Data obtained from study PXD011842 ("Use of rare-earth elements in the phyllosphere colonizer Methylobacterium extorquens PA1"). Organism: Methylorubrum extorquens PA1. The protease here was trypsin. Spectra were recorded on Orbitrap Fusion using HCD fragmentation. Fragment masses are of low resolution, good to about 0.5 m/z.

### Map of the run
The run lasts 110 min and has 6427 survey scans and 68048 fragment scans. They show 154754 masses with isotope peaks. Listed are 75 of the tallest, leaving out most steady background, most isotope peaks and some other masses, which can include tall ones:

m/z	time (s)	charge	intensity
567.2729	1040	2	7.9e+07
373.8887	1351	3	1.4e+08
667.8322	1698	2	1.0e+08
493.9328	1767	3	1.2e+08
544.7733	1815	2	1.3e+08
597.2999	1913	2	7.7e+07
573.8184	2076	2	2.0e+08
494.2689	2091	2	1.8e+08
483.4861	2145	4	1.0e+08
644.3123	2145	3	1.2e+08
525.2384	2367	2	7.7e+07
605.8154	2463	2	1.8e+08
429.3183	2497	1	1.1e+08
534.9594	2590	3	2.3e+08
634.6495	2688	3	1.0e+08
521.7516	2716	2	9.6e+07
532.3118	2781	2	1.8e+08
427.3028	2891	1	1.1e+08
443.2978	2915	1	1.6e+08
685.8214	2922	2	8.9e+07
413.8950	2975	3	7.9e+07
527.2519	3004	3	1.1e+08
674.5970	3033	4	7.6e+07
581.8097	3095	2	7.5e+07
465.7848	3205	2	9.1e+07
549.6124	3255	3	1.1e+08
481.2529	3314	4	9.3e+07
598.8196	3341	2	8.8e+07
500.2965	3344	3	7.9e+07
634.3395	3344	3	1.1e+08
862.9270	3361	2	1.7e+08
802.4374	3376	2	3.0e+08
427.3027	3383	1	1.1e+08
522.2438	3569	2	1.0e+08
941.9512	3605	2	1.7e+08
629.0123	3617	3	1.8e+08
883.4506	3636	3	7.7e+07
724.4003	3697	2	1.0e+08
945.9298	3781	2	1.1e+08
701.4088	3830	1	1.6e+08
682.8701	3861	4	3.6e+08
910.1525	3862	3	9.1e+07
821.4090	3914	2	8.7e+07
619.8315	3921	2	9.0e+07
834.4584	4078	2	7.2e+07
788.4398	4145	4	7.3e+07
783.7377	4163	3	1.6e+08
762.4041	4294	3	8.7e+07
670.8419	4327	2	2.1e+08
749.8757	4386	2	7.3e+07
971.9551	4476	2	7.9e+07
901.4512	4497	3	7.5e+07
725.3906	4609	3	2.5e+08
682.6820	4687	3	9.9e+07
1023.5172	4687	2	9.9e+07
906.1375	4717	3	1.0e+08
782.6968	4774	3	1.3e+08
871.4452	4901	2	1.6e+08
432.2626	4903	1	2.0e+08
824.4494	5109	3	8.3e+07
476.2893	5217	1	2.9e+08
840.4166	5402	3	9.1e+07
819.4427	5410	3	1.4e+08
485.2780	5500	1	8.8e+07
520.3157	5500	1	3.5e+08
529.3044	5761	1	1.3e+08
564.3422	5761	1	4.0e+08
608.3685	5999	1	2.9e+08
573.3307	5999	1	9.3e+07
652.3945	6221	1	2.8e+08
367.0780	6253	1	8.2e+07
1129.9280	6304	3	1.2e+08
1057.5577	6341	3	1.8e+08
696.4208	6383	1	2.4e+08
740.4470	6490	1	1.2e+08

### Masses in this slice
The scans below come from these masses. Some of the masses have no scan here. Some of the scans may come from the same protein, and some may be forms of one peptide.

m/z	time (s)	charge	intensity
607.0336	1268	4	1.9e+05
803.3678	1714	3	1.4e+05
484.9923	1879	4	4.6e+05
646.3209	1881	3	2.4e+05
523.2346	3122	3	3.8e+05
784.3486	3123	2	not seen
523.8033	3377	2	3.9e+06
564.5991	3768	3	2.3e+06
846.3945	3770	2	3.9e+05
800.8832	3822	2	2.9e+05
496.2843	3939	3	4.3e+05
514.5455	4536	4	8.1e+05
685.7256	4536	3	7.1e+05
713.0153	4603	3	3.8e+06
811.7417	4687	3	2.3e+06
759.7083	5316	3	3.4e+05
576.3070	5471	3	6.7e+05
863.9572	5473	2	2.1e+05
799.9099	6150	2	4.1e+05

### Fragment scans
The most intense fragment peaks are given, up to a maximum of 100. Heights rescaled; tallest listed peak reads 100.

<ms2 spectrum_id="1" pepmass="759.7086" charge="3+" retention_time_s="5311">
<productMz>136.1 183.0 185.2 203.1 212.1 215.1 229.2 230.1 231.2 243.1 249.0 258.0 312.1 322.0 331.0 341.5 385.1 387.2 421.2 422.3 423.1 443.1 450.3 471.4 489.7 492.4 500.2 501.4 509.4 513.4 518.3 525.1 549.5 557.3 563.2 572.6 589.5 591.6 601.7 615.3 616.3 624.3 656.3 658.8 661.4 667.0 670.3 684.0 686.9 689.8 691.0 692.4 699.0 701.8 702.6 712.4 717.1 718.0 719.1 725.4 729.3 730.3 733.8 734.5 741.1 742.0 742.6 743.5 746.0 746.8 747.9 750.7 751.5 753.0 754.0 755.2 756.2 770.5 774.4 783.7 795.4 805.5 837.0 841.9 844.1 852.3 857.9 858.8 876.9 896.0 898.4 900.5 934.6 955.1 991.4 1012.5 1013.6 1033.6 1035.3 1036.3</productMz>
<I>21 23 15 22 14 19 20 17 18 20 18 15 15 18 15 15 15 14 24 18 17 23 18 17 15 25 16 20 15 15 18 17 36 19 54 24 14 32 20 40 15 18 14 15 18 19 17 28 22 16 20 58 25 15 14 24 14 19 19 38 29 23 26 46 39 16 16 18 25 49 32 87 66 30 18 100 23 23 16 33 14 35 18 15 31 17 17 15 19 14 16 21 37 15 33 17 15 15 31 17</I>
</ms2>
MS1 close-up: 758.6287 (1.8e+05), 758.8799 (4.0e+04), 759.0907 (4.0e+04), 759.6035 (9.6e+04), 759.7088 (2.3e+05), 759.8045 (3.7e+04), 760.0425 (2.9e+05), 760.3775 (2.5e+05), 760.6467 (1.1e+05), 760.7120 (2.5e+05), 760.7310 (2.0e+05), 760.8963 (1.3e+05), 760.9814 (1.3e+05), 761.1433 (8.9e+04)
Fragment ions: y3 +VFR 421.2; y4 +A 492.4; y5 +A 563.2; y6 +E 692.4; y7 +L 805.5; y8 +E 934.6; y9 +T 1035.3; y13++ 717.1; y14++ +D 774.4; b2 +TE 231.2; b16++ 857.9; b7-H2O 712.4; a2 203.1; y9 13C 1036.3
Best candidate: TEPMTGIDPATQTELEAAVFR
Posterior probability: 0.99
Protein: DUF1244 domain-containing protein (KEC54_15450, A0AAX3W9R0, Methylorubrum extorquens)

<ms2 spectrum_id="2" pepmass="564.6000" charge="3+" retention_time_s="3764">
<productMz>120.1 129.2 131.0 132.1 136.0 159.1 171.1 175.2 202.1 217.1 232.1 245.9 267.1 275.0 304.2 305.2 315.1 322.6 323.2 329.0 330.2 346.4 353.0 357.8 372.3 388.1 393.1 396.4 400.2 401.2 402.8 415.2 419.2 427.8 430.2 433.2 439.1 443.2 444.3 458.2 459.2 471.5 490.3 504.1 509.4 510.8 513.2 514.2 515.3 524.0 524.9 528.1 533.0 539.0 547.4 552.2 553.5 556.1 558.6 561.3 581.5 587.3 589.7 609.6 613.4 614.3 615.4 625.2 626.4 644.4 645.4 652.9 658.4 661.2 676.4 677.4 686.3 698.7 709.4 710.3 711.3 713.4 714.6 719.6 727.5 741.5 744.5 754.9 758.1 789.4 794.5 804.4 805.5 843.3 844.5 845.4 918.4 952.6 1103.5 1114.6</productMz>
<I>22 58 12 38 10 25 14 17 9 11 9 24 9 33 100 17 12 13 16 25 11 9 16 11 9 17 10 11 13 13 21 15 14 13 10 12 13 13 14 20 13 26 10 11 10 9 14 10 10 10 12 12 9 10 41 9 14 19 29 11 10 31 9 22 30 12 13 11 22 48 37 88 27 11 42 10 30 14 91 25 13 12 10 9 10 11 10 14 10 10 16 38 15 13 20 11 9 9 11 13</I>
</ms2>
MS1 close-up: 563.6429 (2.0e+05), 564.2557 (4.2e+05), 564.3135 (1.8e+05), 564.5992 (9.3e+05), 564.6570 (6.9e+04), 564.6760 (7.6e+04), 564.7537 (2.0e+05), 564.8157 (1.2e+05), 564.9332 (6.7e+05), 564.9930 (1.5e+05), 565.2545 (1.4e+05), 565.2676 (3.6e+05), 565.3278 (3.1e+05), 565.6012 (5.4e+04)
Fragment ions: y1 +R 175.2; y2 +E 304.2; y3 +D 419.2; y4 +A 490.3; y5 +A 561.3; y6 +D 676.4; y7 +K 804.4; y7++ 402.8; y9 +WL 1103.5; y10++ +N 609.6; y11++ +S 652.9; y12++ +L 709.4; y13++ +C[Carbamidomethyl] 789.4; b2 +NC[Carbamidomethyl] 275.0; b3 +L 388.1; b4-NH3 458.2; Imm-W 159.1; y6 13C 677.4; y7 13C 805.5
Best candidate: NC[Carbamidomethyl]LSNWLKDAADER
Posterior probability: 0.99
Protein: DUF1244 domain-containing protein (KEC54_15450, A0AAX3W9R0, Methylorubrum extorquens)

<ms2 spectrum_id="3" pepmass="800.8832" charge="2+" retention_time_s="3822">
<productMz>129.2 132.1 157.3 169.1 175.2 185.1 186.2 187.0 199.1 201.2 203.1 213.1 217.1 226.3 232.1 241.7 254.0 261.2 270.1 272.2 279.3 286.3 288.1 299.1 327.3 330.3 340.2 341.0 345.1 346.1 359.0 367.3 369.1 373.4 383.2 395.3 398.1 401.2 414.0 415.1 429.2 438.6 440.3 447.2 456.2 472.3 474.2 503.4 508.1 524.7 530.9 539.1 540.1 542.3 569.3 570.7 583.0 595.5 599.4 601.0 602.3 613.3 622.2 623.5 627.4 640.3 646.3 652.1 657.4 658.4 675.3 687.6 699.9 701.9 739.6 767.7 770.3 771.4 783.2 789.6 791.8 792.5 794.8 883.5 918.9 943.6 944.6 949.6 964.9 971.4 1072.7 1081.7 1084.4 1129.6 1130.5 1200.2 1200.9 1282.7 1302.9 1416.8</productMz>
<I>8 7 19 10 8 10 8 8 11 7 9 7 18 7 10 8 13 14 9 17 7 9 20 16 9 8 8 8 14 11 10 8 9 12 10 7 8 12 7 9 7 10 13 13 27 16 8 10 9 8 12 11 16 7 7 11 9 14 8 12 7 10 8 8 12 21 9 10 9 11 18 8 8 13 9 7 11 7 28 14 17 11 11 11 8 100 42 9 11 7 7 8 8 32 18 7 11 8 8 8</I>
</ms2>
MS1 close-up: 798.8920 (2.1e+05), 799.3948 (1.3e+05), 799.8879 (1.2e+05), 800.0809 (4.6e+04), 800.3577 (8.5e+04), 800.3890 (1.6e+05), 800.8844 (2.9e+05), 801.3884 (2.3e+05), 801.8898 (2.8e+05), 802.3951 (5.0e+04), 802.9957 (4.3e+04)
Fragment ions: y1 +R 175.2; y2 +G 232.1; y3 +L 345.1; y5 +DW 646.3; y8 +PAE 943.6; y9 +E 1072.7; y10 +G 1129.6; y11++ +A 601.0; y13 +SE 1416.8; b2 +AL 185.1; b3 +S 272.2; b4 +E 401.2; b5 +A 472.3; b7 +GE 658.4; y3-H2O 327.3; b4-H2O 383.2; b7-H2O 640.3; a2 or y1-H2O 157.3; prec-H2O++ 791.8; y8 13C 944.6; y10 13C 1130.5
Best candidate: ALSEAGEPAEDWLGR
Posterior probability: 0.99
Protein: NAD(P)H-dependent oxidoreductase (KEC54_13350, A0AAX3WPH6, Methylorubrum extorquens)

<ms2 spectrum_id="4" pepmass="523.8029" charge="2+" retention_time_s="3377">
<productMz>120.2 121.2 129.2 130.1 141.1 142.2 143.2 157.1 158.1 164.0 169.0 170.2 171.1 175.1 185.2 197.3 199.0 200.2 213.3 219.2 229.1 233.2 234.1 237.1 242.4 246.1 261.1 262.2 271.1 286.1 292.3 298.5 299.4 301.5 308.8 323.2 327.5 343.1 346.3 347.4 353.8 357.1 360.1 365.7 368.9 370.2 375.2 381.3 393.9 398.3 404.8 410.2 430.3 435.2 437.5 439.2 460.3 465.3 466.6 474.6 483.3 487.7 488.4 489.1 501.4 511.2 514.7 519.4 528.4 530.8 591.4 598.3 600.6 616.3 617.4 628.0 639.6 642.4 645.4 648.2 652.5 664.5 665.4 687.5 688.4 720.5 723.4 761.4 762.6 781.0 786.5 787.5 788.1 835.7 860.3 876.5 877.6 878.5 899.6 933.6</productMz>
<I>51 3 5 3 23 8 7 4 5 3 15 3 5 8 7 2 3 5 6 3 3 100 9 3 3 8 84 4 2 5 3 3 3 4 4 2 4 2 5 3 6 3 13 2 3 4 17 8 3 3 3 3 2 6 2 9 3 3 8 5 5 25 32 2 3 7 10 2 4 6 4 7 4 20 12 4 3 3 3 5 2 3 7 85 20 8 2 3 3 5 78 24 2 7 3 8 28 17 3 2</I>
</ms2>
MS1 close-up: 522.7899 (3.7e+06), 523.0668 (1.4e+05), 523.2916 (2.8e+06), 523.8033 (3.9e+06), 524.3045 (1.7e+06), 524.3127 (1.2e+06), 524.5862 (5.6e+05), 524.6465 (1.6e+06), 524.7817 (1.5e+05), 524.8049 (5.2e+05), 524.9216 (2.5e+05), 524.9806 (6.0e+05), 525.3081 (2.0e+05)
Fragment ions: y1 +R 175.1; y2 +A 246.1; y3 +E 375.2; y4 +L 488.4; y5 +Q 616.3; y6 +A 687.5; y7 +V 786.5; y8 +L 899.6; b2 +FL 261.1; b3 +V 360.1; y1-H2O 157.1; y1-NH3 158.1; y2-NH3 229.1; y3-H2O 357.1; y5-H2O 598.3; a2 233.2; prec-H2O++ 514.7; y6 13C 688.4; y7 13C 787.5
Best candidate: FLVAQLEAR
Posterior probability: 0.99
Protein: NAD(P)H-dependent oxidoreductase (KEC54_13350, A0AAX3WPH6, Methylorubrum extorquens)

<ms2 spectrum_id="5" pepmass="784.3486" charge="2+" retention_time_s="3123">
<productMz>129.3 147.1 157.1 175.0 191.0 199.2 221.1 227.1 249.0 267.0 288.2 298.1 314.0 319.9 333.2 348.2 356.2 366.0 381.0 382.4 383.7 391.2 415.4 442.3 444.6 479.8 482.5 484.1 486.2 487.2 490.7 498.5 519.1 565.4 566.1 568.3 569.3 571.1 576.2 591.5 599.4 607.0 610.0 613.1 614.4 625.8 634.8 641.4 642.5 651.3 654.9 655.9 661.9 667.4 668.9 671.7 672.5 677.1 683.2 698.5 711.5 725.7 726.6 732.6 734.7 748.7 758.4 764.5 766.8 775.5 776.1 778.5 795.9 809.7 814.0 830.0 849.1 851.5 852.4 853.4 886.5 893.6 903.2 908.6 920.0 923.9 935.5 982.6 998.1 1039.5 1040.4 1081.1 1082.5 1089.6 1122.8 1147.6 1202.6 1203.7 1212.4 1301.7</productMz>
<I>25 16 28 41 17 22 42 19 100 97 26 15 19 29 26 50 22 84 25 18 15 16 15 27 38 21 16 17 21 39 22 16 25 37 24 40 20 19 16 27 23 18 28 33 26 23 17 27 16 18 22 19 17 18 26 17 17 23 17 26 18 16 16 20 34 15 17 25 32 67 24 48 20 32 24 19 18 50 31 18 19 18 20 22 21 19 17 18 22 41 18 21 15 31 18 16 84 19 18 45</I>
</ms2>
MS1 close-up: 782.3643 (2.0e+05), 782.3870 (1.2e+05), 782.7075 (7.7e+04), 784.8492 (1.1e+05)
Fragment ions: y1 +K 147.1; y2 +W 333.2; y4 +EE 591.5; y6 +PY 851.5; y7 +M 982.6; y8 +G 1039.5; y9 +Y 1202.6; y10 +V 1301.7; b2 +EH 267.0; b3 +V 366.0; b2-H2O 249.0; b3-H2O 348.2; b5-H2O 568.3; prec-H2O++ 775.5; b5-H2O 13C 569.3; y6 13C 852.4; y8 13C 1040.4; y9 13C 1203.7
Best candidate: EHVYGMPYEEWK
Posterior probability: 0.99
Protein: DUF1244 domain-containing protein (KEC54_15450, A0AAX3W9R0, Methylorubrum extorquens)

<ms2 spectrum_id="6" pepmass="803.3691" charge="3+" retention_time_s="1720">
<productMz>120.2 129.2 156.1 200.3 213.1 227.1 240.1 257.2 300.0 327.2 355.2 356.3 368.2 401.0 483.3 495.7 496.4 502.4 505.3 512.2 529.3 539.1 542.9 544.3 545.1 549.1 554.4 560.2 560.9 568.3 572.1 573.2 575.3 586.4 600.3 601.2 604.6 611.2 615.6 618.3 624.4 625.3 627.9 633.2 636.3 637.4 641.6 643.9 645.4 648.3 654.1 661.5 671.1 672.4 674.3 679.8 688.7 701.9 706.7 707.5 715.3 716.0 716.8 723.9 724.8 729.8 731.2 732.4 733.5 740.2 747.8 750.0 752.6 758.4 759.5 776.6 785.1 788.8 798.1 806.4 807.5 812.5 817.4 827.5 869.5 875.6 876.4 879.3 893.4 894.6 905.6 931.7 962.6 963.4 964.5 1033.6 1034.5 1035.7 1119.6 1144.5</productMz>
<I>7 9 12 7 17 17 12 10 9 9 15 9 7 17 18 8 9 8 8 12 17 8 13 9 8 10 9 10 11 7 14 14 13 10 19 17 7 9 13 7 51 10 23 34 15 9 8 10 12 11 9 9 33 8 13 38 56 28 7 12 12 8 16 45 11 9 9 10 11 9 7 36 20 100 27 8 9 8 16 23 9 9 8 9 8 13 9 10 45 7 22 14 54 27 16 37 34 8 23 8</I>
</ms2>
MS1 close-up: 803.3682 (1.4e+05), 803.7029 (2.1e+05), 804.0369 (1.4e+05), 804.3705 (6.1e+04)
Fragment ions: y1 +H 156.1; y2 +G 213.1; y3 +S 300.0; y4 +T 401.0; y5 +Q 529.3; y6 +A 600.3; y7 +A 671.1; y8 +S 758.4; y9 +F 905.6; y10 +G 962.6; y11 +A 1033.6; y13++ +QQ 645.4; b2 +[Gln->pyro-Glu]-QK 240.1; b4 +HQ 505.3; b6++ +TE 368.2; b7 +A 806.4; b8 +S 893.4; b9++ +P 495.7; b10 +E 1119.6; b11++ +Q 624.4; b12++ +Q 688.7; b14++ +AG 752.6; b16++ +FS 869.5; b13++ or y21+++ 723.9; Imm-F 120.2; y8 13C 759.5; b7 13C 807.5; y10 13C 963.4
Best candidate: [Gln->pyro-Glu]-QKHQTEASPEQQAGFSAAQTSGH
Posterior probability: 0.99
Protein: DUF1244 domain-containing protein (KEC54_15450, A0AAX3W9R0, Methylorubrum extorquens)

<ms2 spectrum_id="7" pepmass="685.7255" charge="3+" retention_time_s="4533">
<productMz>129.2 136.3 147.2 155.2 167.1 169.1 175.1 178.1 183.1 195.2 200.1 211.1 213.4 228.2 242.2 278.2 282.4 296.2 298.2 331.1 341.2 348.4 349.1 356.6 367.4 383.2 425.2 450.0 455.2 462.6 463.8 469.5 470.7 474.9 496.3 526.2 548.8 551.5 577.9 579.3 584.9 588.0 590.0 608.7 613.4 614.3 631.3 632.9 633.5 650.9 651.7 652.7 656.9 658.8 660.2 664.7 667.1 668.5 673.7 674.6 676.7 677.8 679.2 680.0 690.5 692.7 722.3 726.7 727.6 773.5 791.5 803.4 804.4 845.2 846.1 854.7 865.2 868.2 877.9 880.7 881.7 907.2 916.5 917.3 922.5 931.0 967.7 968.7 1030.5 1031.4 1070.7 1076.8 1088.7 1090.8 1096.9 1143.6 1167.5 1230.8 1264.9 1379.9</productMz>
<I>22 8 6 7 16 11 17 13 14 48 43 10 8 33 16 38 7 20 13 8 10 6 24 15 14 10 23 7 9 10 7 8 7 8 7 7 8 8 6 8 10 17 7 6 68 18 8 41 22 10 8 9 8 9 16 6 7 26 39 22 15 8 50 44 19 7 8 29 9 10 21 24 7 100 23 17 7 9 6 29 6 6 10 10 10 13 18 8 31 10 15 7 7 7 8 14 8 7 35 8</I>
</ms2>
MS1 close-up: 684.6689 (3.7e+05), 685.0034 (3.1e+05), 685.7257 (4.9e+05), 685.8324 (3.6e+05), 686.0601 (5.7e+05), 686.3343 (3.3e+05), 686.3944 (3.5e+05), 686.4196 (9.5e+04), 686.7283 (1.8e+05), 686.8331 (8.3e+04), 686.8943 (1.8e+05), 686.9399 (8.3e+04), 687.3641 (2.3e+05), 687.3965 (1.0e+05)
Fragment ions: y1 +R 175.1; y5 613.4; y7 +KL 854.7; y8 +L 967.7; y9++ +E 548.8; y11 +PA 1264.9; y11++ 632.9; y12 +D 1379.9; y12++ 690.5; y15++ +PLV 845.2; y16++ +A 880.7; y17++ +T 931.0; b2 +GH 195.2; b3 +T 296.2; b4 +A 367.4; b8 791.5; b11 +PAE 1088.7; b14++ +LKL 722.3; b3-H2O 278.2; b8-H2O 773.5; a2 167.1; prec-H2O+++ 680.0; y5 13C 614.3; y8 13C 968.7
Best candidate: GHTAPLVDPAELKLPLLDR
Posterior probability: 0.99
Protein: NAD(P)H-dependent oxidoreductase (KEC54_13350, A0AAX3WPH6, Methylorubrum extorquens)

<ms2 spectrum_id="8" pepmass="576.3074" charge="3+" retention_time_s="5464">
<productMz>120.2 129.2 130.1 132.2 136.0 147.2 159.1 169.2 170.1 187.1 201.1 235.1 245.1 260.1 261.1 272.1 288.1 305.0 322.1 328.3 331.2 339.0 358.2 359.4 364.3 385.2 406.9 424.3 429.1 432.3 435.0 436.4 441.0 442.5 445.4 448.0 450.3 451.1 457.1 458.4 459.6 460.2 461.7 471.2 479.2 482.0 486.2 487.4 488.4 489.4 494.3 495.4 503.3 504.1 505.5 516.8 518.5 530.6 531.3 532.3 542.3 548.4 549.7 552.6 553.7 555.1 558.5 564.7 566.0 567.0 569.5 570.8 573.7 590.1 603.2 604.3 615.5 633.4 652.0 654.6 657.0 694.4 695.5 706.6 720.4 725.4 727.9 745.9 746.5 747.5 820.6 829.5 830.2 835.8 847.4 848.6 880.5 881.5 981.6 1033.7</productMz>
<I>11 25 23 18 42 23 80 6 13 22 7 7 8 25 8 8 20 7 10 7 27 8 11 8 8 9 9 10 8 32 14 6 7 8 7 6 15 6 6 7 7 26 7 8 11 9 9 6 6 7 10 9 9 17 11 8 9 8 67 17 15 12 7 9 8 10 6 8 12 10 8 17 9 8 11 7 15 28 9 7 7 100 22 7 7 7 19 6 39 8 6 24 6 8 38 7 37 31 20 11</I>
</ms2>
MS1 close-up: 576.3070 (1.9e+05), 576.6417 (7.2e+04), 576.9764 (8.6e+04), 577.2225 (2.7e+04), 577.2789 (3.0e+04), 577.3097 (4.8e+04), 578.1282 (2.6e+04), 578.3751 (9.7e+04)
Fragment ions: y1 +K 147.2; y3 +AL 331.2; y4 +E 460.2; y5 +A 531.3; y6 +Y 694.4; y7 +W 880.5; y7++ 441.0; y8 +T 981.6; b5 633.4; b6 +L 746.5; b7 +T 847.4; b7++ 424.3; b8 +W 1033.7; b12-H2O++ 725.4; Imm-F 120.2; Imm-Y 136.0; Imm-W 159.1; y5 13C 532.3; y6 13C 695.5; b6 13C 747.5; b7 13C 848.6
Best candidate: KFLDELTWYAEALK
Posterior probability: 0.99
Protein: NAD(P)H-dependent oxidoreductase (KEC54_13350, A0AAX3WPH6, Methylorubrum extorquens)

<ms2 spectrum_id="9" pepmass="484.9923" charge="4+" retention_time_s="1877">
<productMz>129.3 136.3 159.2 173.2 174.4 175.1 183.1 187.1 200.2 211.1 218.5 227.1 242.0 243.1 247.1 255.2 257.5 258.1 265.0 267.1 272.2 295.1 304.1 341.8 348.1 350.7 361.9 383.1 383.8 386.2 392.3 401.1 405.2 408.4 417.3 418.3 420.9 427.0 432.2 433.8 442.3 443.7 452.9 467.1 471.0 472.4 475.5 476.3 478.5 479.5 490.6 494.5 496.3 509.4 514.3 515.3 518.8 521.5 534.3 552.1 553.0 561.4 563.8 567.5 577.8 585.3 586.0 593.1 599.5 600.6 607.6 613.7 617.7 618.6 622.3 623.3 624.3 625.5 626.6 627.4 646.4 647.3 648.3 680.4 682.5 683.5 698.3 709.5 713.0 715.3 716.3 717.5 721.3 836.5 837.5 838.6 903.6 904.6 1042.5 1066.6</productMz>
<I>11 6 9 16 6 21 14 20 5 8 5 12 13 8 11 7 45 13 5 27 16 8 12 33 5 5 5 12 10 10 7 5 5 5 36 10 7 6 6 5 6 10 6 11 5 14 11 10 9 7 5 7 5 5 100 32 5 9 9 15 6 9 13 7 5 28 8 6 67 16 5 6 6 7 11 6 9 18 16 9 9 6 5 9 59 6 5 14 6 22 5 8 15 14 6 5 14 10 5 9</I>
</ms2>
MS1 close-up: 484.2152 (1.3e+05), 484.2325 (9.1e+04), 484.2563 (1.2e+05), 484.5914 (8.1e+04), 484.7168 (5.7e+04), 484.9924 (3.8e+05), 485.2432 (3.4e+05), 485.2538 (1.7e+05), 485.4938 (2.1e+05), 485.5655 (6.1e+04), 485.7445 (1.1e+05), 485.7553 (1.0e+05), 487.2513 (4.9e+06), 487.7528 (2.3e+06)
Fragment ions: y1 +R 175.1; y2 +E 304.1; y3 +L 417.3; y4 +P 514.3; y4++ 257.5; y15++ 903.6; b2 +MY 295.1; b4 +KE 552.1; b5 +Y 715.3; b10++ 599.5; y4-H2O 496.3; b3-H2O 405.2; b4-H2O 534.3; b5-NH3 698.3; a2 267.1; b9++ or y10++ 563.8; y3 13C 418.3; y4 13C 515.3; b4 13C 553.0; b5 13C 716.3
Best candidate: MYKEYPKGEAPEPLER
Posterior probability: 0.99
Protein: NAD(P)H-dependent oxidoreductase (KEC54_13350, A0AAX3WPH6, Methylorubrum extorquens)

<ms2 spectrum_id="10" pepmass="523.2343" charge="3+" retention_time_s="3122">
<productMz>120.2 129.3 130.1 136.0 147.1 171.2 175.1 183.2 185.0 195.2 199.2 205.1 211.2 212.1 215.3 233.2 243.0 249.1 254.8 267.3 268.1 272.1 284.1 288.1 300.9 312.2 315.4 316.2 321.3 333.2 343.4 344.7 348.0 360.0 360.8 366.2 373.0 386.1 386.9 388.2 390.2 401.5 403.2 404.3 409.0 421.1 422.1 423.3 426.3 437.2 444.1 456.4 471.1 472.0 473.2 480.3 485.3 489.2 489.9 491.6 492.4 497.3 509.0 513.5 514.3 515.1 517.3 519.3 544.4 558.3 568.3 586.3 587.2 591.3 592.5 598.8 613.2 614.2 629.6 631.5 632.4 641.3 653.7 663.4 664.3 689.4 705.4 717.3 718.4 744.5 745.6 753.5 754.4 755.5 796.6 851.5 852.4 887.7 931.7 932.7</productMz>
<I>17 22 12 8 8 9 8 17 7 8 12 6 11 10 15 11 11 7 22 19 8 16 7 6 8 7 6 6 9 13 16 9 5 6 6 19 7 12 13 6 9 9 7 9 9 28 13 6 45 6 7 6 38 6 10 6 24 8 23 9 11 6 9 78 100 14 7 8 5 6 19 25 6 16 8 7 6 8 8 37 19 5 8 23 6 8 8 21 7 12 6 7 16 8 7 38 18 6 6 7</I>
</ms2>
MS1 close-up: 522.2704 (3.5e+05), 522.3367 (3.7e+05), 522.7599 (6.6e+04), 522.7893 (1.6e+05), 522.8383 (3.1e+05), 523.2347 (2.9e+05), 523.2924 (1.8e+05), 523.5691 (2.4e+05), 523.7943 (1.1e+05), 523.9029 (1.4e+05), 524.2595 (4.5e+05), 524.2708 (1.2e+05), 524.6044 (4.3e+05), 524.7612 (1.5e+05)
Same neutral mass as scan 5, at another charge and at about the same time. Shared peaks include scan 5's b3, y1, y2, y4 and y6.
Fragment ions: y1 +K 147.1; y2 +W 333.2; y4 +EE 591.3; y5 +Y 754.4; y6 +P 851.5; y6++ 426.3; b3 +EHV 366.2; b5 +YG 586.3; b6 +M 717.3; b8++ +PY 489.2; y2-NH3 316.2; b5-H2O 568.3; Imm-Y 136.0; b5 13C 587.2; y4 13C 592.5; b6 13C 718.4; y5 13C 755.5; y6 13C 852.4
Best candidate: EHVYGMPYEEWK
Posterior probability: 0.98
Protein: DUF1244 domain-containing protein (KEC54_15450, A0AAX3W9R0, Methylorubrum extorquens)

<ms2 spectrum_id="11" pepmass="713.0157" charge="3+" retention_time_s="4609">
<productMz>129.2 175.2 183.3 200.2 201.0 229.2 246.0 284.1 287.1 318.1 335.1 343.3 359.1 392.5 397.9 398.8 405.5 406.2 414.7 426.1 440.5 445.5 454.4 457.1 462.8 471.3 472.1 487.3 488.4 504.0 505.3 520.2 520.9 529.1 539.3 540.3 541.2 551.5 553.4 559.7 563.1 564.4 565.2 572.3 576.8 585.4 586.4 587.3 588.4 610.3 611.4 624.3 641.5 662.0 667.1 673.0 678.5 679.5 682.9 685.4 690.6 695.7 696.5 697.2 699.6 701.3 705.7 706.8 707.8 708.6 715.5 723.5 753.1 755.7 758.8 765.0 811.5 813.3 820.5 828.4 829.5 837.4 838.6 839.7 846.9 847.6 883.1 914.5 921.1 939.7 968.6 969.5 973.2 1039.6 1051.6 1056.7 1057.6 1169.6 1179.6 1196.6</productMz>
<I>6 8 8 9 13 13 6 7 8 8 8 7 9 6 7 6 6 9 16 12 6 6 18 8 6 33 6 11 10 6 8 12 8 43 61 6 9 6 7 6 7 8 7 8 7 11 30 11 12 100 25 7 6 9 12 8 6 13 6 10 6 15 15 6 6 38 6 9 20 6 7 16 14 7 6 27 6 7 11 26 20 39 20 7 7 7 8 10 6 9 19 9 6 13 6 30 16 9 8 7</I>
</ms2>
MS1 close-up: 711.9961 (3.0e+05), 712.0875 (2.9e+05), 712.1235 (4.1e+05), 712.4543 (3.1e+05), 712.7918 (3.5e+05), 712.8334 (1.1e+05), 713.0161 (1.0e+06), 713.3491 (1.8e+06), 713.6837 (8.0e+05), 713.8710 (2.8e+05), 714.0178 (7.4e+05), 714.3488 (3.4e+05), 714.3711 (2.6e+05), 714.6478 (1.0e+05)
Fragment ions: y1 +R 175.2; y2 +C[Carbamidomethyl] 335.1; y4 +GF 539.3; y5 +A 610.3; y6 +L 723.5; y7 +N 837.4; y8 +M 968.6; y9++ +L 541.2; y10 +D 1196.6; b4 487.3; b5 +V 586.4; b7 +QN 828.4; b7++ 414.7; b8++ +I 471.3; b9 +D 1056.7; b9++ 529.1; b10 +L 1169.6; b10++ 585.4; y2-NH3 318.1; y10-NH3 1179.6; b7-NH3 811.5; y4 13C 540.3; b5 13C 587.3; y5 13C 611.4; y8 13C 969.5; b9 13C 1057.6
Best candidate: NRTDVQNIDLMNLAGFC[Carbamidomethyl]R
Posterior probability: 0.99
Protein: DUF1244 domain-containing protein (KEC54_15450, A0AAX3W9R0, Methylorubrum extorquens)

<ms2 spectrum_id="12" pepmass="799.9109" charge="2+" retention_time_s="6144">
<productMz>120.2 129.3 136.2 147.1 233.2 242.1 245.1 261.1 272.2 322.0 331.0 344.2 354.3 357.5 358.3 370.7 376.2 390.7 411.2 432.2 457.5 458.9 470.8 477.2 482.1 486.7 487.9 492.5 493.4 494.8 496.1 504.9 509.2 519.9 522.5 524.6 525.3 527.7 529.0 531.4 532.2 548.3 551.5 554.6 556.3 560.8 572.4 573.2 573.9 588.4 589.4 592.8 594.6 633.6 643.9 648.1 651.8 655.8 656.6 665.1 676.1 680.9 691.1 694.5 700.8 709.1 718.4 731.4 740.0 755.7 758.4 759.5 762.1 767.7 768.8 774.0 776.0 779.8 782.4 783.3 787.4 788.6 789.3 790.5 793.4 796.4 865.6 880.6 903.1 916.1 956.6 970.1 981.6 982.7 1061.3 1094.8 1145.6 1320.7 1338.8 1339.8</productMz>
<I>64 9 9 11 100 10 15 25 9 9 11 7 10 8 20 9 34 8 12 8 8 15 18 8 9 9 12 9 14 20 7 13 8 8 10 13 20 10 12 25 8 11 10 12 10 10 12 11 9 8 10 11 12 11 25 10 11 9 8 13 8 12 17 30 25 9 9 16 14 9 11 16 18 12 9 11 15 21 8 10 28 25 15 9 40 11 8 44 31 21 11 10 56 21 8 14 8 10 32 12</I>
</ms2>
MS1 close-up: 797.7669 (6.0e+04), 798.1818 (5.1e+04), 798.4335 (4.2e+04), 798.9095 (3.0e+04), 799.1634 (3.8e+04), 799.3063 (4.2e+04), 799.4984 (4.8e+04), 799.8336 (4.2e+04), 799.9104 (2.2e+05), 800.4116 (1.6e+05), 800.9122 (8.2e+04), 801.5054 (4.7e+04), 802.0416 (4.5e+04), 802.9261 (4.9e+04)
Relative to scan 8, the neutral mass is about 128.09 Da lighter. Recurring here: that scan's y1, y5, y6, y7 and y8.
Fragment ions: y1 +K 147.1; y5 531.4; y6 +Y 694.5; y7 +W 880.6; y8 +T 981.6; y9 +L 1094.8; y11 +DE 1338.8; b2 +FL 261.1; b3 +D 376.2; y11-H2O 1320.7; b3-H2O 358.3; a2 233.2; Imm-Y 136.2; y8 13C 982.7
Best candidate: FLDELTWYAEALK
Posterior probability: 0.99
Protein: NAD(P)H-dependent oxidoreductase (KEC54_13350, A0AAX3WPH6, Methylorubrum extorquens)

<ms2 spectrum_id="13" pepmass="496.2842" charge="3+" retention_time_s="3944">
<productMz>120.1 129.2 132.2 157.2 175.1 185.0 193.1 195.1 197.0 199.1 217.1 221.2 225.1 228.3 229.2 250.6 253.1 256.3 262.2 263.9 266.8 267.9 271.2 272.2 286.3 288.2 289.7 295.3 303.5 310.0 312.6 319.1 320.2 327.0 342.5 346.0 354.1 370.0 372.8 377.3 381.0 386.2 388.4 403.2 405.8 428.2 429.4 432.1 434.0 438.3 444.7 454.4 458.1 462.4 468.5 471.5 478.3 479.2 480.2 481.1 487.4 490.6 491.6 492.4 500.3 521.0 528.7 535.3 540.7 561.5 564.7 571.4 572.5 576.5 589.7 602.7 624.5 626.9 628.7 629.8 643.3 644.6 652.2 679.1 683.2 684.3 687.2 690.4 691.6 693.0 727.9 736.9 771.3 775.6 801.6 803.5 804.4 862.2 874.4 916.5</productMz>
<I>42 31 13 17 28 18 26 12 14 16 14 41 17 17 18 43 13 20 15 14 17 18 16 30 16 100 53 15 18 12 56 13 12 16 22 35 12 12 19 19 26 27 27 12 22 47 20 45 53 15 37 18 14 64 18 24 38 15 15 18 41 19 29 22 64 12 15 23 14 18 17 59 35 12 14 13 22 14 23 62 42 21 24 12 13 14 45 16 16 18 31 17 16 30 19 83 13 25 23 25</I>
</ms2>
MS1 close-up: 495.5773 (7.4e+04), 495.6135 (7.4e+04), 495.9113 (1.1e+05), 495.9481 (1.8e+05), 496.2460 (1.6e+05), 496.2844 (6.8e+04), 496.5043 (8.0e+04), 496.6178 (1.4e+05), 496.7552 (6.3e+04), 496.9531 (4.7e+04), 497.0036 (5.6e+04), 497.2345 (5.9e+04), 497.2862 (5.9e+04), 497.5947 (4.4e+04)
Fragment ions: y1 +R 175.1; y2 +L 288.2; y3 +D 403.2; y4 +P 500.3; y5 +A 571.4; y6 +I 684.3; y11++ 652.2; y12++ +A 687.2; b2 +LA 185.0; b6 690.4; b6++ 346.0; b7 +L 803.5; b8 +I 916.5; b4-H2O 438.3; a3 272.2; a2 or y1-H2O 157.2; prec-H2O+++ 490.6; Imm-F 120.1; b7 13C 804.4
Best candidate: LADRFSLIAPDLR
Posterior probability: 0.99
Protein: Alpha/beta hydrolase (KEC54_08440, A0AAX3WJK1, Methylorubrum extorquens)

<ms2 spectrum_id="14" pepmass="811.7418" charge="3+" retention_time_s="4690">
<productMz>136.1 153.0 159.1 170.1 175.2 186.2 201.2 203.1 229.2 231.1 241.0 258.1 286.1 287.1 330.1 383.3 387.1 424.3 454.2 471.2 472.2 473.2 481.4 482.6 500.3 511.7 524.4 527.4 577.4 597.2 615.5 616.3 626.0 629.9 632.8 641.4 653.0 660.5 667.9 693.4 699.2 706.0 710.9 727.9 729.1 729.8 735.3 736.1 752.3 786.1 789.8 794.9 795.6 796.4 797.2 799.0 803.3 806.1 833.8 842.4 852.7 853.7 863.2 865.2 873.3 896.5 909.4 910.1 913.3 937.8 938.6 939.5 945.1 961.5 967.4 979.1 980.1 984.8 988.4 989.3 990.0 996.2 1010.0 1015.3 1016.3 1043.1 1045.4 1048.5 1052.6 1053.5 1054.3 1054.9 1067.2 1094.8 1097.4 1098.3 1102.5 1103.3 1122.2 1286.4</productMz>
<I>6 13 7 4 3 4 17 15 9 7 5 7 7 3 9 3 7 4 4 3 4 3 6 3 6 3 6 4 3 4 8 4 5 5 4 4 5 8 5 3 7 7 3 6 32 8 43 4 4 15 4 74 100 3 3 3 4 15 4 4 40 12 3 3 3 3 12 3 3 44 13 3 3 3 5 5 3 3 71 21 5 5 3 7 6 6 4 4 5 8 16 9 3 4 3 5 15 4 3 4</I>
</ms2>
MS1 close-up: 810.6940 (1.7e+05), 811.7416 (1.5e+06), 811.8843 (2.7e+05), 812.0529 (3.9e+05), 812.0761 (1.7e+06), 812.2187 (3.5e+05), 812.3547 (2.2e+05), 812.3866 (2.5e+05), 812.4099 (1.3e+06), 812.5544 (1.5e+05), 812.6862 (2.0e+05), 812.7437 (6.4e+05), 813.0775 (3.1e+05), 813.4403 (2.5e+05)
Against scan 1, this peptide measures about 156.10 Da heavier. Recurring here: scan 1's b2. Moved by the same mass, divided by the ion's charge: that scan's y3 to 577.4 (y4 here), y7 to 961.5 (y8 here), y13++ to 794.9 (y14++ here), y14++ to 852.7 (y15++ here).
Fragment ions: y1 +R 175.2; y4 +VFR 577.4; y8 961.5; y11++ +QTE 660.5; y12++ +T 710.9; y14++ +PA 794.9; y15++ +D 852.7; y16++ +I 909.4; y17++ +G 937.8; y18++ +T 988.4; y19++ +M 1053.5; y20++ +P 1102.5; y20+++ 735.3; b2 +TE 231.1; y14-H2O++ 786.1; a2 203.1; prec-H2O+++ 806.1
Best candidate: TEPMTGIDPATQTELEAAVFRR
Posterior probability: 0.99
Protein: DUF1244 domain-containing protein (KEC54_15450, A0AAX3W9R0, Methylorubrum extorquens)

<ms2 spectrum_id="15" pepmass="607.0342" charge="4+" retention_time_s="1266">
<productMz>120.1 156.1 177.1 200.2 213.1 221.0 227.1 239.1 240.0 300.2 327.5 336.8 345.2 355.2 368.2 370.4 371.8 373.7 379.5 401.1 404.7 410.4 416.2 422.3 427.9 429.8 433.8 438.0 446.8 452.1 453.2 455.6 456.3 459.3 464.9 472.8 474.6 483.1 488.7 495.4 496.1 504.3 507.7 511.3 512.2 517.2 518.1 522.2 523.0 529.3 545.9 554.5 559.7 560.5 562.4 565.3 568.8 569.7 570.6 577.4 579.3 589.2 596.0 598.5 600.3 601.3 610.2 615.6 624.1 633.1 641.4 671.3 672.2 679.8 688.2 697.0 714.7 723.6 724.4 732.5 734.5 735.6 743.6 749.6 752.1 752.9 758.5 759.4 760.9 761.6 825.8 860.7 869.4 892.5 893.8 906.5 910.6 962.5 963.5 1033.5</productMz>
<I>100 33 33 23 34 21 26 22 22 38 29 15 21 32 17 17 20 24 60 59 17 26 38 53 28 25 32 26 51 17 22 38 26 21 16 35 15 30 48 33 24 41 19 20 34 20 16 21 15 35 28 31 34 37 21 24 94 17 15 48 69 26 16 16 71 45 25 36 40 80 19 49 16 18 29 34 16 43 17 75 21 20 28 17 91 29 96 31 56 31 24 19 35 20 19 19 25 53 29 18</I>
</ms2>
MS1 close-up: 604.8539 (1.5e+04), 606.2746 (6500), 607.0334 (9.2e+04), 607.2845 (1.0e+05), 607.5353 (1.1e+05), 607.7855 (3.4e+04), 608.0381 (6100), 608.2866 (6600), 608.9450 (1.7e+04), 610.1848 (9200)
Against scan 6, this peptide measures about 17.02 Da heavier. Shared peaks include scan 6's y2, y3, y4, y5, y6, y7, y10 and y11. Moved by the same mass, divided by the ion's charge: scan 6's b4 to 522.2, b8 to 910.6, b12++ to 697.0, b14++ to 760.9.
Fragment ions: y1 +H 156.1; y2 +G 213.1; y3 +S 300.2; y4 +T 401.1; y5 +Q 529.3; y6 +A 600.3; y7 +A 671.3; y10 +GFS 962.5; y11 +A 1033.5; y11++ 517.2; b4 522.2; b8 910.6; b10++ +PE 568.8; b12++ +QQ 697.0; b13++ +A 732.5; b14++ +G 760.9; b2-H2O 239.1; b6-H2O 734.5; b8-H2O 892.5; b9++ or b4-H2O 504.3; b11++ or b18+++ 633.1; y8 or y15++ 758.5; Imm-F 120.1; y7 13C 672.2; y10 13C 963.5
Best candidate: QKHQTEASPEQQAGFSAAQTSGH
Posterior probability: 0.99
Protein: DUF1244 domain-containing protein (KEC54_15450, A0AAX3W9R0, Methylorubrum extorquens)

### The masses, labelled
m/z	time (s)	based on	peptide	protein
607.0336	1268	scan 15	QKHQTEASPEQQAGFSAAQTSGH	DUF1244 domain-containing protein (A0AAX3W9R0)
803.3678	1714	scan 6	[Gln->pyro-Glu]-QKHQTEASPEQQAGFSAAQTSGH	DUF1244 domain-containing protein (A0AAX3W9R0)
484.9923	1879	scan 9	MYKEYPKGEAPEPLER	NAD(P)H-dependent oxidoreductase (A0AAX3WPH6)
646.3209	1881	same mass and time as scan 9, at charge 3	MYKEYPKGEAPEPLER	NAD(P)H-dependent oxidoreductase (A0AAX3WPH6)
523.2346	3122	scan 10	EHVYGMPYEEWK	DUF1244 domain-containing protein (A0AAX3W9R0)
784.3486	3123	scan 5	EHVYGMPYEEWK	DUF1244 domain-containing protein (A0AAX3W9R0)
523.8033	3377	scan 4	FLVAQLEAR	NAD(P)H-dependent oxidoreductase (A0AAX3WPH6)
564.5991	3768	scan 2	NC[Carbamidomethyl]LSNWLKDAADER	DUF1244 domain-containing protein (A0AAX3W9R0)
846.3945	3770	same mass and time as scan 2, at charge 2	NC[Carbamidomethyl]LSNWLKDAADER	DUF1244 domain-containing protein (A0AAX3W9R0)
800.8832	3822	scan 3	ALSEAGEPAEDWLGR	NAD(P)H-dependent oxidoreductase (A0AAX3WPH6)
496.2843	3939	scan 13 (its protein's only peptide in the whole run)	LADRFSLIAPDLR	Alpha/beta hydrolase (A0AAX3WJK1) (rests on one peptide)
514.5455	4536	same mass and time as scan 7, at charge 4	GHTAPLVDPAELKLPLLDR	NAD(P)H-dependent oxidoreductase (A0AAX3WPH6)
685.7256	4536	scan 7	GHTAPLVDPAELKLPLLDR	NAD(P)H-dependent oxidoreductase (A0AAX3WPH6)
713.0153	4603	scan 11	NRTDVQNIDLMNLAGFC[Carbamidomethyl]R	DUF1244 domain-containing protein (A0AAX3W9R0)
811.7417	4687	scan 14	TEPMTGIDPATQTELEAAVFRR	DUF1244 domain-containing protein (A0AAX3W9R0)
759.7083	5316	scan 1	TEPMTGIDPATQTELEAAVFR	DUF1244 domain-containing protein (A0AAX3W9R0)
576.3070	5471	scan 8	KFLDELTWYAEALK	NAD(P)H-dependent oxidoreductase (A0AAX3WPH6)
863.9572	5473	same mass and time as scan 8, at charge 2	KFLDELTWYAEALK	NAD(P)H-dependent oxidoreductase (A0AAX3WPH6)
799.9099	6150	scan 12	FLDELTWYAEALK	NAD(P)H-dependent oxidoreductase (A0AAX3WPH6)

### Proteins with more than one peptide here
- Scans 1, 2, 5, 6, 10, 11, 14 and 15: 6 peptides of DUF1244 domain-containing protein (KEC54_15450, A0AAX3W9R0, Methylorubrum extorquens). These scans cover residues 2-23, 30-61 and 72-106 of its 106 residues.
- Scans 3, 4, 7, 8, 9 and 12: 6 peptides of NAD(P)H-dependent oxidoreductase (KEC54_13350, A0AAX3WPH6, Methylorubrum extorquens). These scans cover residues 24-67, 152-166 and 170-183 of its 192 residues.